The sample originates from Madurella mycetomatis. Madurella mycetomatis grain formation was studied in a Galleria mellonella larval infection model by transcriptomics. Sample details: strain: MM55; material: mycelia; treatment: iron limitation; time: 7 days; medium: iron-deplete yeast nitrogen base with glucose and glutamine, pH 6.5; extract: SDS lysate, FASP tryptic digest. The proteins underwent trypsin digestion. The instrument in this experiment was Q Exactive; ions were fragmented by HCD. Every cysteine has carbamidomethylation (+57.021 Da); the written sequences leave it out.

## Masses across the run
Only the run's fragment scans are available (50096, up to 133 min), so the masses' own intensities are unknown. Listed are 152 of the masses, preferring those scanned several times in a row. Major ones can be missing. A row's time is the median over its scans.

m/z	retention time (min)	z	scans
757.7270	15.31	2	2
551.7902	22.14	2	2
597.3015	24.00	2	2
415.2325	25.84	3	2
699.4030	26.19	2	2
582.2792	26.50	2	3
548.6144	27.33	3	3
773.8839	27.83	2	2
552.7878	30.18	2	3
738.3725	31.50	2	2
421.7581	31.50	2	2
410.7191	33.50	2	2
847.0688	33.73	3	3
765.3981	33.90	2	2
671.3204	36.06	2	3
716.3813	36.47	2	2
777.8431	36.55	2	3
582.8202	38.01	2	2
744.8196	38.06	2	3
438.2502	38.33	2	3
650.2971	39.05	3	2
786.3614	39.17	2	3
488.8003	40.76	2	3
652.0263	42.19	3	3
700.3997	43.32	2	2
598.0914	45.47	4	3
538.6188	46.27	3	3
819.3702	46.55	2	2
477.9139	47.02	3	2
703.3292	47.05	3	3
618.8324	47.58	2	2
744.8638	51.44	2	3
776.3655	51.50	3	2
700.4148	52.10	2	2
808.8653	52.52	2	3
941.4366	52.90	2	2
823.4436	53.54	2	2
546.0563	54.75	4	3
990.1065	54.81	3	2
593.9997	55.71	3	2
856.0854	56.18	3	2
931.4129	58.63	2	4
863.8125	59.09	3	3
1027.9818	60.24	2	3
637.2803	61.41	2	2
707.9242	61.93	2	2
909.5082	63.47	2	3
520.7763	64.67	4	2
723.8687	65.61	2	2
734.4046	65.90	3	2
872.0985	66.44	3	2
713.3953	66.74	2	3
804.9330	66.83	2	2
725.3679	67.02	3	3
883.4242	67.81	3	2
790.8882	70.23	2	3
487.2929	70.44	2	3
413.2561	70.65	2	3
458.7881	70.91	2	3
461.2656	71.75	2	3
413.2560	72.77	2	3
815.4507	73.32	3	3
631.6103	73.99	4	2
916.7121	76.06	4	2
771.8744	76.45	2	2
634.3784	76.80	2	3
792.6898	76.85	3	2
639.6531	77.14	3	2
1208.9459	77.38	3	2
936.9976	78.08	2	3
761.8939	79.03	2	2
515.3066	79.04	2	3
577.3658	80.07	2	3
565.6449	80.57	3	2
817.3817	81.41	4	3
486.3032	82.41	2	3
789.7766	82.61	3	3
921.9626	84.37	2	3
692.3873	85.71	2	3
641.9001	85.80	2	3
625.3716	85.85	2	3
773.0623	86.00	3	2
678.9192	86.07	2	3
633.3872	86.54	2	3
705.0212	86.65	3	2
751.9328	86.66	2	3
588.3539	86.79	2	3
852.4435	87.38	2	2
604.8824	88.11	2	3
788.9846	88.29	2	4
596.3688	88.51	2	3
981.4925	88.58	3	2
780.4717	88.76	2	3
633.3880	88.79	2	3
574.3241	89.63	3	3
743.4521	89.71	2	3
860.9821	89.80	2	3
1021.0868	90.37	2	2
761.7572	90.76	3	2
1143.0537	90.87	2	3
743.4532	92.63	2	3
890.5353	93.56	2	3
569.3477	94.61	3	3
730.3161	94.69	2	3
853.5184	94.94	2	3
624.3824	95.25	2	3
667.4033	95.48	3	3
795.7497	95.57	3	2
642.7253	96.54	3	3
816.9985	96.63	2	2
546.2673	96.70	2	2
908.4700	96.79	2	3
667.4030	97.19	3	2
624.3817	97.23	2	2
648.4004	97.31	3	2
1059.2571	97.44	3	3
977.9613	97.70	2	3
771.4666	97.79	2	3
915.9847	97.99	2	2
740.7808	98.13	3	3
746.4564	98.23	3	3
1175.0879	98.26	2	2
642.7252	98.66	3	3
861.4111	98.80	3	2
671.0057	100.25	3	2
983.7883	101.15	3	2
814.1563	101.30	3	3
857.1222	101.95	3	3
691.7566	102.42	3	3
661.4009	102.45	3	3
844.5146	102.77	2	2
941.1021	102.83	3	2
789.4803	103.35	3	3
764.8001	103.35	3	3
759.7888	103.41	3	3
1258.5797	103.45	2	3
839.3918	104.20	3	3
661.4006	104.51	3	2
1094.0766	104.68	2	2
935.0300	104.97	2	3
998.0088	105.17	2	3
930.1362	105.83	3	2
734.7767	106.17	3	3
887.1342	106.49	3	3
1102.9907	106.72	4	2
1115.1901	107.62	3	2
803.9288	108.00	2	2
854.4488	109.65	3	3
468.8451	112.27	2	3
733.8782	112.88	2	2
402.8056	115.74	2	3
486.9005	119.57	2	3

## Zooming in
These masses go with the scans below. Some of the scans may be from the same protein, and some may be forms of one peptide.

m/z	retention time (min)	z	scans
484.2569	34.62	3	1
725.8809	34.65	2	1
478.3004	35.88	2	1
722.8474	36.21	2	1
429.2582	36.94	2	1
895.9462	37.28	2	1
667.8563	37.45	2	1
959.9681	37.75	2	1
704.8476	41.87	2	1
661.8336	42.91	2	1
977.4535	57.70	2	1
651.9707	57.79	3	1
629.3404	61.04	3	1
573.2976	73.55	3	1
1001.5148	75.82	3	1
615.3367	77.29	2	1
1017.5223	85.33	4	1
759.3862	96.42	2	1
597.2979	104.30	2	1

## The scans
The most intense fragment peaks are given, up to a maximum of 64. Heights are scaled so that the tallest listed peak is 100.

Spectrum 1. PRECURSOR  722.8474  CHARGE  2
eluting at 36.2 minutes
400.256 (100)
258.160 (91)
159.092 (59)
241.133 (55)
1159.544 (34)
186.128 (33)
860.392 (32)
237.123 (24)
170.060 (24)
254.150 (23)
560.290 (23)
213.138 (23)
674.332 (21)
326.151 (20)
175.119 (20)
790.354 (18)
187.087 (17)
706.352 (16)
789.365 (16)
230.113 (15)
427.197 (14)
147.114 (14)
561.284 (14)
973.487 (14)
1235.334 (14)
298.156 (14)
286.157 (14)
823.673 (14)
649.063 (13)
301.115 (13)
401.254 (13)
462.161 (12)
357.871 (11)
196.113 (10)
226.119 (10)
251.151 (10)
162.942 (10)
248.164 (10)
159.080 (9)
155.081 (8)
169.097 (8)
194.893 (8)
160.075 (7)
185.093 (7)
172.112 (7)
Sequence: WVGEIADNCPGVK
Reliability: high, 99%
Competing matches: none found
Protein: GTP-binding protein RHO3 (MMYC01_206189, A0A175VZ78)
What each peak is: 147.11 [y1] | 155.08 [internal-PG] | 159.09 [immonium W] | 254.15 [internal-PGV] | 258.16 [a2] | 286.16 [b2] | 301.12 [internal-ADN] | 400.26 [y4] | 560.29 [y5] | 674.33 [y6] | 789.37 [y7] | 860.39 [y8] | 973.49 [y9] | 1159.54 [y11]

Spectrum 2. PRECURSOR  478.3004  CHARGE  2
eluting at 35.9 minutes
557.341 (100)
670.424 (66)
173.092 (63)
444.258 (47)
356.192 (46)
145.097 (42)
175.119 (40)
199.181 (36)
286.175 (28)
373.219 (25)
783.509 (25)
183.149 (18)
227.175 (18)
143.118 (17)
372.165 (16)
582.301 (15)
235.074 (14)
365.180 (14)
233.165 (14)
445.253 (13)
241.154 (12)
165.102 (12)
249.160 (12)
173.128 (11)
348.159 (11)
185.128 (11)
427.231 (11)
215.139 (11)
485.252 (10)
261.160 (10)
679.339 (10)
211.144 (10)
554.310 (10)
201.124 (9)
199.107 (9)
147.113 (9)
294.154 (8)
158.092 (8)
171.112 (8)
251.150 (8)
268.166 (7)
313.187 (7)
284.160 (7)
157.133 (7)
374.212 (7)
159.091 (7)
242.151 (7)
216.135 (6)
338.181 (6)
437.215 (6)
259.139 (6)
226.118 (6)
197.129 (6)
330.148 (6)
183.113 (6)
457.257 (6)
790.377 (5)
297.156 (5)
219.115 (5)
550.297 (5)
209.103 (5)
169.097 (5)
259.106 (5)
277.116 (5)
Sequence: TALILAPTR
Reliability: high, 99%
Competing matches: none found
Protein: ATP-dependent RNA helicase DED1 (MMYC01_206606, A0A175VY85)
What each peak is: 145.10 [a2] | 157.13 [internal-AL-CO] | 158.09 [y1-NH3] | 169.10 [internal-AP] | 171.11 [internal-PT-CO] | 173.09 [b2] | 175.12 [y1] | 185.13 [internal-AL] | 199.11 [internal-PT] | 199.18 [internal-LI-CO] | 227.18 [internal-LI] | 259.14 [y2-NH3] | 268.17 [b3-H2O] | 286.18 [b3] | 356.19 [y3-NH3] | 373.22 [y3] | 427.23 [y4-NH3] | 444.26 [y4] | 557.34 [y5] | 670.42 [y6] | 783.51 [y7]

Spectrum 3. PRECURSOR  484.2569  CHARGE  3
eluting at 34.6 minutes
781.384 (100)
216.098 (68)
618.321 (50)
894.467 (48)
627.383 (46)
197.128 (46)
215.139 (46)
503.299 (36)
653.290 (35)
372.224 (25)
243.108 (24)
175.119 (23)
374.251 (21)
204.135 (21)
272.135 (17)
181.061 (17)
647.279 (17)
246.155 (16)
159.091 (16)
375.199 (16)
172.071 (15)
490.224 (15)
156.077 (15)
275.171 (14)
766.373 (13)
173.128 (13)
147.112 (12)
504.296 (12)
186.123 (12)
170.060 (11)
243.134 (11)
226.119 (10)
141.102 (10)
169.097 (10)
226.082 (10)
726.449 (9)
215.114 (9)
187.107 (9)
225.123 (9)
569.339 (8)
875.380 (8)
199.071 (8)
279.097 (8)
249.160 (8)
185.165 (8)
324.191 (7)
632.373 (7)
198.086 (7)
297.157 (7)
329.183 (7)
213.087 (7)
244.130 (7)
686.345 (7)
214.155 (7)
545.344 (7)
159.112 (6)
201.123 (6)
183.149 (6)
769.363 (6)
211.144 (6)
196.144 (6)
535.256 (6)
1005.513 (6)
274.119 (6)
Sequence: ELVSQIYDEARK
Reliability: high, 99%
Competing matches: none found
Protein: ATP-dependent RNA helicase DED1 (MMYC01_206606, A0A175VY85)
What each peak is: 147.11 [y1] | 215.14 [a2] | 225.12 [b2-H2O] | 243.13 [b2] | 324.19 [b3-H2O] | 329.18 [internal-SQI] | 374.25 [y3] | 618.32 [y5] | 781.38 [y6] | 894.47 [y7]

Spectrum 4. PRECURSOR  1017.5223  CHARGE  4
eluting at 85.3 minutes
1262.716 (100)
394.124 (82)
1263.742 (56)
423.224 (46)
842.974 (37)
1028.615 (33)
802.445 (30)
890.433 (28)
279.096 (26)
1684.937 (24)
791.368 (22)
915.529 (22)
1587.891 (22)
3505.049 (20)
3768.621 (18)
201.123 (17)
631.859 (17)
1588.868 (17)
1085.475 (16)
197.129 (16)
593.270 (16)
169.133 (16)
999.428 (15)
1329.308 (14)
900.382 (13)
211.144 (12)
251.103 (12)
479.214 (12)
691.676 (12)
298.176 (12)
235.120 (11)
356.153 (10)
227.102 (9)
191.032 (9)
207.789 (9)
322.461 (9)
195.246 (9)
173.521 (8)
Sequence: YDDIPVTPSGHDVPEPVLTFSNPPLDPHLLSNIELAR at M+2
Reliability: low, 60%
Competing matches: none of these - low, 40%
Protein: ATP-dependent RNA helicase DED1 (MMYC01_206606, A0A175VY85), if the peptide is right
What each peak is: 169.13 [internal-PV-CO] | 197.13 [internal-PV] | 201.12 [internal-VT] | 211.14 [internal-IP] | 227.10 [internal-PE] | 235.12 [internal-PH] | 251.10 [a2] | 279.10 [b2] | 298.18 [internal-PVT] | 394.12 [b3] | 423.22 [internal-VPEP] | 593.27 [internal-PSGHDV] | 631.86 [y11 2+] | 802.45 [y7] | 842.97 [y15 2+] | 915.53 [y8] | 1028.62 [y9] | 1262.72 [y11] | 1587.89 [y14] | 1684.94 [y15]

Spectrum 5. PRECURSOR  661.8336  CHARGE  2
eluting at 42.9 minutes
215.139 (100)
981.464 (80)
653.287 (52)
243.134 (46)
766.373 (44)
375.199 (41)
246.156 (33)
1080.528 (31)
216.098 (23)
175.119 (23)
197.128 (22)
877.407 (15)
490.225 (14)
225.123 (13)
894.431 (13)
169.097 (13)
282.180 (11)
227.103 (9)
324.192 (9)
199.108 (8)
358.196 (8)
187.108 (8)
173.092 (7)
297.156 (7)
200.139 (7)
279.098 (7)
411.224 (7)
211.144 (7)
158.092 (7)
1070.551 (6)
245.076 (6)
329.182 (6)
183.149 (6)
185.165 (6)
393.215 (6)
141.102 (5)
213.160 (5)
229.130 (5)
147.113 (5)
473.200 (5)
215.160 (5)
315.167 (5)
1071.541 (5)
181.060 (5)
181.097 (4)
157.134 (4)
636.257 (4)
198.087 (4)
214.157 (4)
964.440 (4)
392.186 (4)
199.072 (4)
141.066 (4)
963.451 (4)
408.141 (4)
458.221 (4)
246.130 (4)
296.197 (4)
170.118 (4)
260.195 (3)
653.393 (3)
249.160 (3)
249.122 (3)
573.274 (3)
Compared with scan 3, the neutral mass is about 128.10 Da lighter. The peaks in common include scan 3's b2. Moved by the same mass: scan 3's y3 to 246.16 (y2 here), y5 to 490.23 (y4 here), y6 to 653.29 (y5 here), y7 to 766.37 (y6 here).
Sequence: ELVSQIYDEAR
Reliability: high, 99%
Competing matches: none found
Protein: ATP-dependent RNA helicase DED1 (MMYC01_206606, A0A175VY85)
What each peak is: 158.09 [y1-NH3] | 169.10 [internal-VS-H2O] | 175.12 [y1] | 185.17 [internal-LV-CO] | 187.11 [internal-VS] | 198.09 [internal-SQ-H2O] | 213.16 [internal-LV] | 215.14 [a2] | 216.10 [internal-SQ] | 225.12 [b2-H2O] | 229.13 [y2-NH3] | 243.13 [b2] | 245.08 [internal-DE] | 246.16 [y2] | 279.10 [internal-YD] | 297.16 [internal-VSQ-H2O] | 315.17 [internal-VSQ] | 324.19 [b3-H2O] | 329.18 [internal-SQI] | 375.20 [y3] | 408.14 [internal-YDE] | 411.22 [b4-H2O] | 473.20 [y4-NH3] | 490.23 [y4] | 636.26 [y5-NH3] | 653.29 [y5] | 766.37 [y6] | 877.41 [y7-NH3] | 894.43 [y7] | 963.45 [y8-H2O] | 964.44 [y8-NH3] | 981.46 [y8] | 1080.53 [y9]

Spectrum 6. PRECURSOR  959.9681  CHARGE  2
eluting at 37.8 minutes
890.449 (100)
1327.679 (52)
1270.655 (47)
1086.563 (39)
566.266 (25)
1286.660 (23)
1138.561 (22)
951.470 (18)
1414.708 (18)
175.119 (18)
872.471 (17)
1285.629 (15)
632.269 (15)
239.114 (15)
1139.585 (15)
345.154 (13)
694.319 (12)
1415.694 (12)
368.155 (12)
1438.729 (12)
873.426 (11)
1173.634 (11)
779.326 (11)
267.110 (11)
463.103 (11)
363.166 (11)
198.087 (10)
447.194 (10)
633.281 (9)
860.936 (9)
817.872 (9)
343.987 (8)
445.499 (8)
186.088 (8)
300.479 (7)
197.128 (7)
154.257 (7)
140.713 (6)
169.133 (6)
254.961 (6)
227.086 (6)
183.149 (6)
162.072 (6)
Sequence: QSFTQGPSPVPVQGGGYGR
Reliability: fairly high, 90%
Competing matches: none found
Protein: ATP-dependent RNA helicase DED1 (MMYC01_206606, A0A175VY85)
What each peak is: 169.13 [internal-PV-CO] | 175.12 [y1] | 186.09 [internal-QG] | 197.13 [internal-PV] | 198.09 [b2-H2O] | 345.15 [b3-H2O] | 363.17 [b3] | 447.19 [b4-NH3] | 566.27 [y6] | 632.27 [b6-NH3] | 694.32 [y7] | 873.43 [y9-NH3] | 890.45 [y9] | 951.47 [p-NH3 2+] | 1086.56 [y11] | 1270.66 [y13] | 1327.68 [y14]

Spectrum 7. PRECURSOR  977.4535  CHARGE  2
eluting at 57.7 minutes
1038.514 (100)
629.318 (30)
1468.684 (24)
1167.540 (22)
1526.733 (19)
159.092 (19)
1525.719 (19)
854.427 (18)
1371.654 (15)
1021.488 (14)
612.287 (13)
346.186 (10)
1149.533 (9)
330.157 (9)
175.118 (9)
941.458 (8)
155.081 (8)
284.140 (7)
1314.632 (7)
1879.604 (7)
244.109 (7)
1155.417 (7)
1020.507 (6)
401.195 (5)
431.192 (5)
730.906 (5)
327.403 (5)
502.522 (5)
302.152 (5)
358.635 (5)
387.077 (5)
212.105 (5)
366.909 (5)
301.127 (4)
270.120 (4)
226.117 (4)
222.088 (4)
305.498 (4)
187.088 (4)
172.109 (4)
Sequence: GGGWAGPGFEPSPQPWGNR
Reliability: high, 99%
Competing matches: none found
Protein: ATP-dependent RNA helicase DED1 (MMYC01_206606, A0A175VY85)
What each peak is: 155.08 [internal-GP] | 159.09 [immonium W] | 175.12 [y1] | 212.11 [internal-GPG] | 226.12 [internal-PQ] | 244.11 [internal-GW] | 284.14 [internal-PW] | 301.13 [internal-GGW] | 302.15 [internal-PGF] | 346.19 [y3] | 431.19 [internal-PGFE] | 612.29 [y5-NH3] | 629.32 [y5] | 854.43 [y7] | 941.46 [y8] | 1020.51 [y9-H2O] | 1021.49 [y9-NH3] | 1038.51 [y9] | 1149.53 [y10-H2O] | 1167.54 [y10] | 1314.63 [y11] | 1371.65 [y12] | 1468.68 [y13] | 1525.72 [y14] | 1526.73 [y14 M+1]

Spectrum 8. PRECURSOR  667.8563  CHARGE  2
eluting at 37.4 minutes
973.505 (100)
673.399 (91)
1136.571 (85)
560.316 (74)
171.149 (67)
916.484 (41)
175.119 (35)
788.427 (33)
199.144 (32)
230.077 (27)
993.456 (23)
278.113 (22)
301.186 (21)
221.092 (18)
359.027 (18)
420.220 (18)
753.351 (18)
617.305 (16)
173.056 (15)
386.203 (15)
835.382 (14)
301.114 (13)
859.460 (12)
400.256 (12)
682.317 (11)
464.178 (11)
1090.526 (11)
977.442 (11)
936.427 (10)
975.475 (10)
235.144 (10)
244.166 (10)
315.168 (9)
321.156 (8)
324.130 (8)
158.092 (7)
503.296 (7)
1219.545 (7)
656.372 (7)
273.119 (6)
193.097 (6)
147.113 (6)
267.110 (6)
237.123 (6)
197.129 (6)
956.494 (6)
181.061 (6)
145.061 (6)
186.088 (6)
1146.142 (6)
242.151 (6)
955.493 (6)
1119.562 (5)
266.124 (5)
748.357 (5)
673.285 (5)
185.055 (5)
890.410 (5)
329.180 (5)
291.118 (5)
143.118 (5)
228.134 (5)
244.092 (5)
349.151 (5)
Sequence: VVYGGADIGSQLR
Reliability: high, 99%
Competing matches: none found
Protein: ATP-dependent RNA helicase DED1 (MMYC01_206606, A0A175VY85)
What each peak is: 145.06 [internal-GS] | 158.09 [y1-NH3] | 171.15 [a2] | 175.12 [y1] | 186.09 [internal-GGA] | 193.10 [internal-YG-CO] | 199.14 [b2] | 221.09 [internal-YG] | 242.15 [internal-QL] | 244.09 [internal-GAD] | 273.12 [internal-GSQ] | 278.11 [internal-YGG] | 301.11 [internal-GGAD] | 329.18 [internal-SQL] | 349.15 [internal-YGGA] | 386.20 [y7-NH3 2+] | 503.30 [y4] | 560.32 [y5] | 656.37 [y6-NH3] | 673.40 [y6] | 788.43 [y7] | 859.46 [y8] | 916.48 [y9] | 955.49 [y10-H2O] | 956.49 [y10-H2O M+1] | 973.51 [y10] | 1136.57 [y11]

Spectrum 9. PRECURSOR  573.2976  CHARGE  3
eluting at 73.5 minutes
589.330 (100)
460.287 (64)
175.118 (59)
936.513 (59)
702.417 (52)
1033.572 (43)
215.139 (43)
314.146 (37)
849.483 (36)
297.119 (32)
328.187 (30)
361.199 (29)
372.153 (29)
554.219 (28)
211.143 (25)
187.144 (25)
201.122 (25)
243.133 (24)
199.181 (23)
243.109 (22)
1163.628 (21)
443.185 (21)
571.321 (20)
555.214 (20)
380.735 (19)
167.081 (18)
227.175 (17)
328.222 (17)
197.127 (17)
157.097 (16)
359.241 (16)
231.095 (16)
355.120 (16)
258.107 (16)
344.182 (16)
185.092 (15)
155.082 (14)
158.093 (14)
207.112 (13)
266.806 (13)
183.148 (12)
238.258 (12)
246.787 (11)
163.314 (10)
Sequence: EANQEIPSFLETIAR
Reliability: high, 99%
Competing matches: none found
Protein: ATP-dependent RNA helicase DED1 (MMYC01_206606, A0A175VY85)
What each peak is: 157.10 [internal-PS-CO] | 158.09 [y1-NH3] | 167.08 [internal-PS-H2O] | 175.12 [y1] | 183.15 [internal-IP-CO] | 185.09 [internal-PS] | 187.14 [internal-TI-CO] | 197.13 [internal-TI-H2O] | 211.14 [internal-IP] | 215.14 [internal-TI] | 231.10 [internal-ET] | 243.11 [internal-NQ] | 243.13 [internal-EI] | 258.11 [internal-QE] | 297.12 [b3-H2O] | 314.15 [internal-ANQ] | 344.18 [internal-LET] | 359.24 [y3] | 372.15 [internal-NQE] | 443.19 [b4] | 460.29 [y4] | 554.22 [b5-H2O] | 571.32 [y5-H2O] | 589.33 [y5] | 702.42 [y6] | 849.48 [y7] | 936.51 [y8] | 1033.57 [y9]

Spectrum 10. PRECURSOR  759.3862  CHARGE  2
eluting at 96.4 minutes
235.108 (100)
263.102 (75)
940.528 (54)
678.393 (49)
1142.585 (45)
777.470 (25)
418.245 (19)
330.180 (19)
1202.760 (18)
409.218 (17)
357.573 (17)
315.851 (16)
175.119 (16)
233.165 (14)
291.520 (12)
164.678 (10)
Sequence: DFLSDYVFLSVGR
Reliability: high, 99%
Competing matches: none found
Protein: ATP-dependent RNA helicase DED1 (MMYC01_206606, A0A175VY85)
What each peak is: 175.12 [y1] | 235.11 [a2] | 263.10 [b2] | 418.25 [y4] | 678.39 [y6] | 777.47 [y7] | 940.53 [y8] | 1142.59 [y10]

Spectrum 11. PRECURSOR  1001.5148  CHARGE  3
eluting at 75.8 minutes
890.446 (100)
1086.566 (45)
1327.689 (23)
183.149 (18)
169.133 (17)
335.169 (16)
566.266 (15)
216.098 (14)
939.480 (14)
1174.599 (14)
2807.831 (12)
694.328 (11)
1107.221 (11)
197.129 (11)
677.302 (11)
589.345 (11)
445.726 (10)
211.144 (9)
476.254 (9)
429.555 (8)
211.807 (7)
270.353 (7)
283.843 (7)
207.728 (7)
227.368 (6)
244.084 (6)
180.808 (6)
Sequence: TGGFLFPILHQSFTQGPSPVPVQGGGYGR at M+1
Reliability: fairly high, 90%
Competing matches: none found
Protein: ATP-dependent RNA helicase DED1 (MMYC01_206606, A0A175VY85)
What each peak is: 169.13 [internal-PV-CO] | 183.15 [internal-PI-CO] | 197.13 [internal-PV] | 211.14 [internal-PI] | 216.10 [b3] | 445.73 [y9 2+] | 476.25 [b5] | 566.27 [y6] | 589.35 [internal-PILHQ] | 677.30 [y7-NH3] | 694.33 [y7] | 890.45 [y9] | 1086.57 [y11] | 1327.69 [y14]

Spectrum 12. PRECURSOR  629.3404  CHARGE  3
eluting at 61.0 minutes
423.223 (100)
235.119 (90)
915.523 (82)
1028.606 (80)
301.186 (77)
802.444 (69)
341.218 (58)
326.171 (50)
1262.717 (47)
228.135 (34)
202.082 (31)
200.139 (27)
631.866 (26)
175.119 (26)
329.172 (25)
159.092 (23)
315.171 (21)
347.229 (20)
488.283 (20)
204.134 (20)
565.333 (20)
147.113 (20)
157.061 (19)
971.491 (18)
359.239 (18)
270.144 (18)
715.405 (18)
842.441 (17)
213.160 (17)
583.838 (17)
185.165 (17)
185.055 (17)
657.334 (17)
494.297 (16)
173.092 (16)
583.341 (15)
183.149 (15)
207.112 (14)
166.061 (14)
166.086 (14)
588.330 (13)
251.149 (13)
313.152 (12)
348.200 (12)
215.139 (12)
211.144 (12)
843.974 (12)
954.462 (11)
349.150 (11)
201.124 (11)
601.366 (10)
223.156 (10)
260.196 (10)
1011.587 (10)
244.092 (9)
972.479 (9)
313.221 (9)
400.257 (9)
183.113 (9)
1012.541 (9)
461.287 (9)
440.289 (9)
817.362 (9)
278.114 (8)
Sequence: SNPPLDPHLLSNIELAR
Reliability: high, 99%
Competing matches: none found
Protein: ATP-dependent RNA helicase DED1 (MMYC01_206606, A0A175VY85)
What each peak is: 175.12 [y1] | 185.06 [b2-NH3] | 202.08 [b2] | 301.19 [y5 2+] | 326.17 [internal-PLD] | 348.20 [internal-PHL] | 359.24 [y3] | 423.22 [internal-PPLD] | 461.29 [internal-PHLL] | 488.28 [y4] | 583.34 [y10 2+] | 583.84 [y10 2+ M+1] | 601.37 [y5] | 631.87 [y11 2+] | 657.33 [internal-PPLDPH] | 715.41 [y6] | 802.44 [y7] | 915.52 [y8] | 954.46 [b9-NH3] | 971.49 [b9] | 1011.59 [y9-NH3] | 1028.61 [y9] | 1262.72 [y11]

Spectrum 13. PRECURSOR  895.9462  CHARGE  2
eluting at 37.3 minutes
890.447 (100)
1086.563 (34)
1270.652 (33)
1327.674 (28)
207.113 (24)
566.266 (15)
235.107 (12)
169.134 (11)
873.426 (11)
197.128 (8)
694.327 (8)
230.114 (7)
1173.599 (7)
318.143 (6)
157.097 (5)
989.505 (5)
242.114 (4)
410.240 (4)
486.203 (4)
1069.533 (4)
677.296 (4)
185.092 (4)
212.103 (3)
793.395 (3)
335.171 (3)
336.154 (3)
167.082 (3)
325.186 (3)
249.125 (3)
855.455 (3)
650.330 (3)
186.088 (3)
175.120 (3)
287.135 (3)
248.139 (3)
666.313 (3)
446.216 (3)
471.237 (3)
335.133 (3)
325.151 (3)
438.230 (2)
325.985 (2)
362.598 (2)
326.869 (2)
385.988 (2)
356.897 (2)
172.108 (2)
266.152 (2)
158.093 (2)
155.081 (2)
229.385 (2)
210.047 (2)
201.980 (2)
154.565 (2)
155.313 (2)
Compared with scan 6, the neutral mass is about 128.04 Da lighter. Shared peaks include that scan's y1, y6, y7, y9, y11, y13 and y14.
Sequence: SFTQGPSPVPVQGGGYGR
Reliability: high, 99%
Competing matches: none found
Protein: ATP-dependent RNA helicase DED1 (MMYC01_206606, A0A175VY85)
What each peak is: 155.08 [internal-GP] | 157.10 [internal-PS-CO] | 158.09 [y1-NH3] | 167.08 [internal-PS-H2O] | 169.13 [internal-PV-CO] | 175.12 [y1] | 185.09 [internal-PS] | 186.09 [internal-QG] | 197.13 [internal-PV] | 207.11 [a2] | 212.10 [internal-TQ-H2O] | 230.11 [internal-TQ] | 235.11 [b2] | 242.11 [internal-GPS] | 249.13 [internal-FT] | 287.14 [internal-TQG] | 318.14 [b3-H2O] | 325.19 [internal-PVQ] | 335.13 [internal-GGGY] | 336.15 [b3] | 566.27 [y6] | 677.30 [y7-NH3] | 694.33 [y7] | 793.40 [y8] | 873.43 [y9-NH3] | 890.45 [y9] | 989.51 [y10] | 1069.53 [y11-NH3] | 1086.56 [y11] | 1173.60 [y12] | 1270.65 [y13] | 1327.67 [y14]

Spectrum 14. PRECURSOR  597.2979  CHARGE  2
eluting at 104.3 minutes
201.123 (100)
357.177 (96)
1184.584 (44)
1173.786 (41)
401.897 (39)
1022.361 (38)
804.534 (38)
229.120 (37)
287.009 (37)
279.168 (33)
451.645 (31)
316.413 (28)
Sequence: DIQMLAQDFL
Reliability: low, 55%
Competing matches: none of these - low, 45%
Protein: ATP-dependent RNA helicase DED1 (MMYC01_206606, A0A175VY85), if the peptide is right
What each peak is: 201.12 [a2] | 229.12 [b2] | 279.17 [y2] | 357.18 [b3]

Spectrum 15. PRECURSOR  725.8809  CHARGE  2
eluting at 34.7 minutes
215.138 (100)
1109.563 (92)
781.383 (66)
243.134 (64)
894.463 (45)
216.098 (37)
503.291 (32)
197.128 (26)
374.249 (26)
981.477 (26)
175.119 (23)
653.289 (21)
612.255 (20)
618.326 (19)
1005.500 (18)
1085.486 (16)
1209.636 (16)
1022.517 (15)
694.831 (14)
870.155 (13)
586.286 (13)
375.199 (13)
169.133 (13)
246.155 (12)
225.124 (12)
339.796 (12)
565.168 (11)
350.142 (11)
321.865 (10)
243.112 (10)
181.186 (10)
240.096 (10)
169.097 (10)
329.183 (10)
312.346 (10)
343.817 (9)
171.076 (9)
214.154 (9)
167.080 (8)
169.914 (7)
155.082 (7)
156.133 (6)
The same neutral mass as scan 3, at another charge and at about the same time. The peaks in common include that scan's b2, y3, y5, y6 and y7.
Sequence: ELVSQIYDEARK
Reliability: high, 99%
Competing matches: none found
Protein: ATP-dependent RNA helicase DED1 (MMYC01_206606, A0A175VY85)
What each peak is: 215.14 [a2] | 216.10 [internal-SQ] | 225.12 [b2-H2O] | 243.13 [b2] | 329.18 [internal-SQI] | 374.25 [y3] | 503.29 [y4] | 618.33 [y5] | 781.38 [y6] | 894.46 [y7] | 1005.50 [y8-NH3] | 1022.52 [y8] | 1109.56 [y9]

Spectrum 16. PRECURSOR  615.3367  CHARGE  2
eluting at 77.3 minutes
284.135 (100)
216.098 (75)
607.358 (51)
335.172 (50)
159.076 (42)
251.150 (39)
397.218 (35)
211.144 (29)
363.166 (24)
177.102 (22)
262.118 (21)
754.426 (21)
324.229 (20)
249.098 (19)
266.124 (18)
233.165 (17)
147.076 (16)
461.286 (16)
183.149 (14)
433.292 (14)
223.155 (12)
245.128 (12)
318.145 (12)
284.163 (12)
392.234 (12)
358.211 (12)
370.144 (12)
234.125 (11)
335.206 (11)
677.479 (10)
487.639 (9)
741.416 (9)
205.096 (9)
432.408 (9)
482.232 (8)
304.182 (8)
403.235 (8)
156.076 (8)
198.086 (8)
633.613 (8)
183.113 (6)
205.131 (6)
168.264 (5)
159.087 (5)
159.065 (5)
Sequence: TGGFLFPILHQ
Reliability: high, 99%
Competing matches: none found
Protein: ATP-dependent RNA helicase DED1 (MMYC01_206606, A0A175VY85)
What each peak is: 147.08 [y1] | 159.08 [b2] | 177.10 [internal-GF-CO] | 183.15 [internal-PI-CO] | 198.09 [b3-H2O] | 205.10 [internal-GF] | 211.14 [internal-PI] | 216.10 [b3] | 223.16 [internal-LH-CO] | 245.13 [internal-FP] | 251.15 [internal-LH] | 262.12 [internal-GGF] | 266.12 [y2-H2O] | 284.14 [y2] | 304.18 [y5 2+] | 324.23 [internal-PIL] | 335.17 [a4] | 358.21 [internal-LFP] | 363.17 [b4] | 397.22 [y3] | 461.29 [internal-PILH] | 607.36 [y5] | 754.43 [y6]

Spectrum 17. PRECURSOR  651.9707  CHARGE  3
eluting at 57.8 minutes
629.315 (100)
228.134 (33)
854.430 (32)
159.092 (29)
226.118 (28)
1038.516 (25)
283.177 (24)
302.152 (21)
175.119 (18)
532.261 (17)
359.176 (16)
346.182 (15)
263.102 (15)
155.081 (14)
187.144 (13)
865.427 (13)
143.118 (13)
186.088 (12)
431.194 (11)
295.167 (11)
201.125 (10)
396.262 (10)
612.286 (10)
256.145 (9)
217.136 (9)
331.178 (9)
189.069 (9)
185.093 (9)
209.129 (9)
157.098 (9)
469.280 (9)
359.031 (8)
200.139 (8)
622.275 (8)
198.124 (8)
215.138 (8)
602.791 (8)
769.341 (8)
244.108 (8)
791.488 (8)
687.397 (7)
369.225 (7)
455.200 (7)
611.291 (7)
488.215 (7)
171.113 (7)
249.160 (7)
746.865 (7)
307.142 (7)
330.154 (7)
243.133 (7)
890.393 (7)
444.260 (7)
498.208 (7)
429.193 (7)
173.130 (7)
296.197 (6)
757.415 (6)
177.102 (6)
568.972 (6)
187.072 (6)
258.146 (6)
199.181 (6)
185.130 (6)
Same neutral mass as scan 7, at another charge and at about the same time. The peaks in common include that scan's y1, y3, y5, y7 and y9.
Sequence: GGGWAGPGFEPSPQPWGNR
Reliability: fairly high, 90%
Competing matches: none found
Protein: ATP-dependent RNA helicase DED1 (MMYC01_206606, A0A175VY85)
What each peak is: 159.09 [immonium W] | 175.12 [y1] | 226.12 [internal-AGP] | 302.15 [internal-PGF] | 346.18 [y3] | 429.19 [b5] | 431.19 [internal-PGFE] | 532.26 [y4] | 612.29 [y5-NH3] | 622.28 [b8-H2O] | 629.32 [y5] | 769.34 [b9-H2O] | 854.43 [y7] | 1038.52 [y9]

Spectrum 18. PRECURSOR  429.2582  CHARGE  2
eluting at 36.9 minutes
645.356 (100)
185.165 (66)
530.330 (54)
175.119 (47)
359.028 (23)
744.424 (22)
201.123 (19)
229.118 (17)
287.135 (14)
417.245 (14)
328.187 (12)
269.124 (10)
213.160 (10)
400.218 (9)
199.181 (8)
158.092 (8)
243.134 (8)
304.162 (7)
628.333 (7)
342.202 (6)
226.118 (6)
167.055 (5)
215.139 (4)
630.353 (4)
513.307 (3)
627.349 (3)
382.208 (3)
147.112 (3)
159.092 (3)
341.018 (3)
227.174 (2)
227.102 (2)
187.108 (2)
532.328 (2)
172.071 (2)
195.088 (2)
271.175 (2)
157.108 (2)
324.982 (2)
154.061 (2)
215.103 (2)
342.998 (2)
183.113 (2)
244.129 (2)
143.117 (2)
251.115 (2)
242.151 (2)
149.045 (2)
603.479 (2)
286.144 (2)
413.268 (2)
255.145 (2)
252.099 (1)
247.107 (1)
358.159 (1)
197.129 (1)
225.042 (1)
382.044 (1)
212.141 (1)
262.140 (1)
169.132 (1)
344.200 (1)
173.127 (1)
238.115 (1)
Sequence: LVDLIER
Reliability: high, 98%
Competing matches: none found
Protein: ATP-dependent RNA helicase DED1 (MMYC01_206606, A0A175VY85)
What each peak is: 157.11 [y1-H2O] | 158.09 [y1-NH3] | 175.12 [y1] | 185.17 [a2] | 187.11 [internal-VD-CO] | 199.18 [internal-LI-CO] | 201.12 [internal-DL-CO] | 213.16 [b2] | 215.10 [internal-VD] | 215.14 [internal-IE-CO] | 227.17 [internal-LI] | 229.12 [internal-DL] | 243.13 [internal-IE] | 287.14 [y2-NH3] | 304.16 [y2] | 328.19 [b3] | 342.20 [internal-DLI] | 400.22 [y3-NH3] | 417.25 [y3] | 513.31 [y4-NH3] | 530.33 [y4] | 627.35 [y5-H2O] | 628.33 [y5-NH3] | 645.36 [y5] | 744.42 [y6]

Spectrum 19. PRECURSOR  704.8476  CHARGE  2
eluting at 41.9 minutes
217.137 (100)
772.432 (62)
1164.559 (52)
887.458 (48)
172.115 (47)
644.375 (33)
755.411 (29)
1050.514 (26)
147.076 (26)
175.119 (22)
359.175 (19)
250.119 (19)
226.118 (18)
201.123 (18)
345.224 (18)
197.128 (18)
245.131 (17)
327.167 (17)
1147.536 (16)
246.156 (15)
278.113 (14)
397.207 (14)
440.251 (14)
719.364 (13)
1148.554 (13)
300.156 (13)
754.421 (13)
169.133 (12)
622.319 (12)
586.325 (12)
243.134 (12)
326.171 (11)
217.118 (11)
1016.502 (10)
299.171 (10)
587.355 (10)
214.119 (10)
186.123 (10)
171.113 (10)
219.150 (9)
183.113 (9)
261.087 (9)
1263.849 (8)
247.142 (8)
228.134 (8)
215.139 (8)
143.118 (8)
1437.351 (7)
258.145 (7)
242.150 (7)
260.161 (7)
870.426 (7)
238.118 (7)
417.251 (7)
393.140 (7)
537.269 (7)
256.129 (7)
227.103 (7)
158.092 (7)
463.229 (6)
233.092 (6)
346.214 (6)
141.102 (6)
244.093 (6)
Sequence: MINYDQGLEVAR
Reliability: high, 99%
Competing matches: none found
Protein: GTP-binding protein RHO3 (MMYC01_206189, A0A175VZ78)
What each peak is: 143.12 [internal-GL-CO] | 158.09 [y1-NH3] | 171.11 [internal-GL] | 175.12 [y1] | 215.14 [internal-LE-CO] | 217.14 [a2] | 228.13 [internal-IN] | 243.13 [internal-LE] | 244.09 [internal-DQ] | 245.13 [b2] | 246.16 [y2] | 250.12 [internal-NY-CO] | 278.11 [internal-NY] | 299.17 [internal-QGL] | 300.16 [internal-GLE] | 345.22 [y3] | 359.18 [b3] | 393.14 [internal-NYD] | 587.36 [y5] | 644.38 [y6] | 754.42 [y7-H2O] | 755.41 [y7-NH3] | 772.43 [y7] | 870.43 [y8-NH3] | 887.46 [y8] | 1050.51 [y9] | 1147.54 [y10-NH3] | 1164.56 [y10]

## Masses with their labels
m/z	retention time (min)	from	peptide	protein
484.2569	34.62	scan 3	ELVSQIYDEARK	ATP-dependent RNA helicase DED1 (A0A175VY85)
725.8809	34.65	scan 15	ELVSQIYDEARK	ATP-dependent RNA helicase DED1 (A0A175VY85)
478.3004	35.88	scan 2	TALILAPTR	ATP-dependent RNA helicase DED1 (A0A175VY85)
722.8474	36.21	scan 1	WVGEIADNCPGVK	GTP-binding protein RHO3 (A0A175VZ78)
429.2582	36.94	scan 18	LVDLIER	ATP-dependent RNA helicase DED1 (A0A175VY85)
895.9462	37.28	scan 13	SFTQGPSPVPVQGGGYGR	ATP-dependent RNA helicase DED1 (A0A175VY85)
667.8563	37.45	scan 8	VVYGGADIGSQLR	ATP-dependent RNA helicase DED1 (A0A175VY85)
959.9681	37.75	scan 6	QSFTQGPSPVPVQGGGYGR	ATP-dependent RNA helicase DED1 (A0A175VY85)
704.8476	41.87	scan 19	MINYDQGLEVAR	GTP-binding protein RHO3 (A0A175VZ78)
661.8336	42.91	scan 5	ELVSQIYDEAR	ATP-dependent RNA helicase DED1 (A0A175VY85)
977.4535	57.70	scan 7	GGGWAGPGFEPSPQPWGNR	ATP-dependent RNA helicase DED1 (A0A175VY85)
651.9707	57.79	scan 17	GGGWAGPGFEPSPQPWGNR	ATP-dependent RNA helicase DED1 (A0A175VY85)
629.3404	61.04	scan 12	SNPPLDPHLLSNIELAR	ATP-dependent RNA helicase DED1 (A0A175VY85)
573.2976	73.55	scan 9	EANQEIPSFLETIAR	ATP-dependent RNA helicase DED1 (A0A175VY85)
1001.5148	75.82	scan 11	TGGFLFPILHQSFTQGPSPVPVQGGGYGR at M+1	ATP-dependent RNA helicase DED1 (A0A175VY85)
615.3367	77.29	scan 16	TGGFLFPILHQ	ATP-dependent RNA helicase DED1 (A0A175VY85)
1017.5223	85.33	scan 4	YDDIPVTPSGHDVPEPVLTFSNPPLDPHLLSNIELAR at M+2 (uncertain)	ATP-dependent RNA helicase DED1 (A0A175VY85), if the peptide is right
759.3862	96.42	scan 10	DFLSDYVFLSVGR	ATP-dependent RNA helicase DED1 (A0A175VY85)
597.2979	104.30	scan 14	DIQMLAQDFL (uncertain)	ATP-dependent RNA helicase DED1 (A0A175VY85), if the peptide is right

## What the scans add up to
- Scans 1 and 19: 2 peptides of GTP-binding protein RHO3 (MMYC01_206189, A0A175VZ78). These scans cover residues 106-118 and 150-161 of its 205 residues.
- Scans 2, 3, 5, 6, 7, 8, 9, 10, 11, 12, 13, 15, 16, 17 and 18: 13 peptides of ATP-dependent RNA helicase DED1 (MMYC01_206606, A0A175VY85). These scans cover residues 75-93, 181-197, 229-257, 264-284, 295-307, 323-329, 391-403 and 557-571 of its 666 residues. Scans 4 and 14 may belong here too.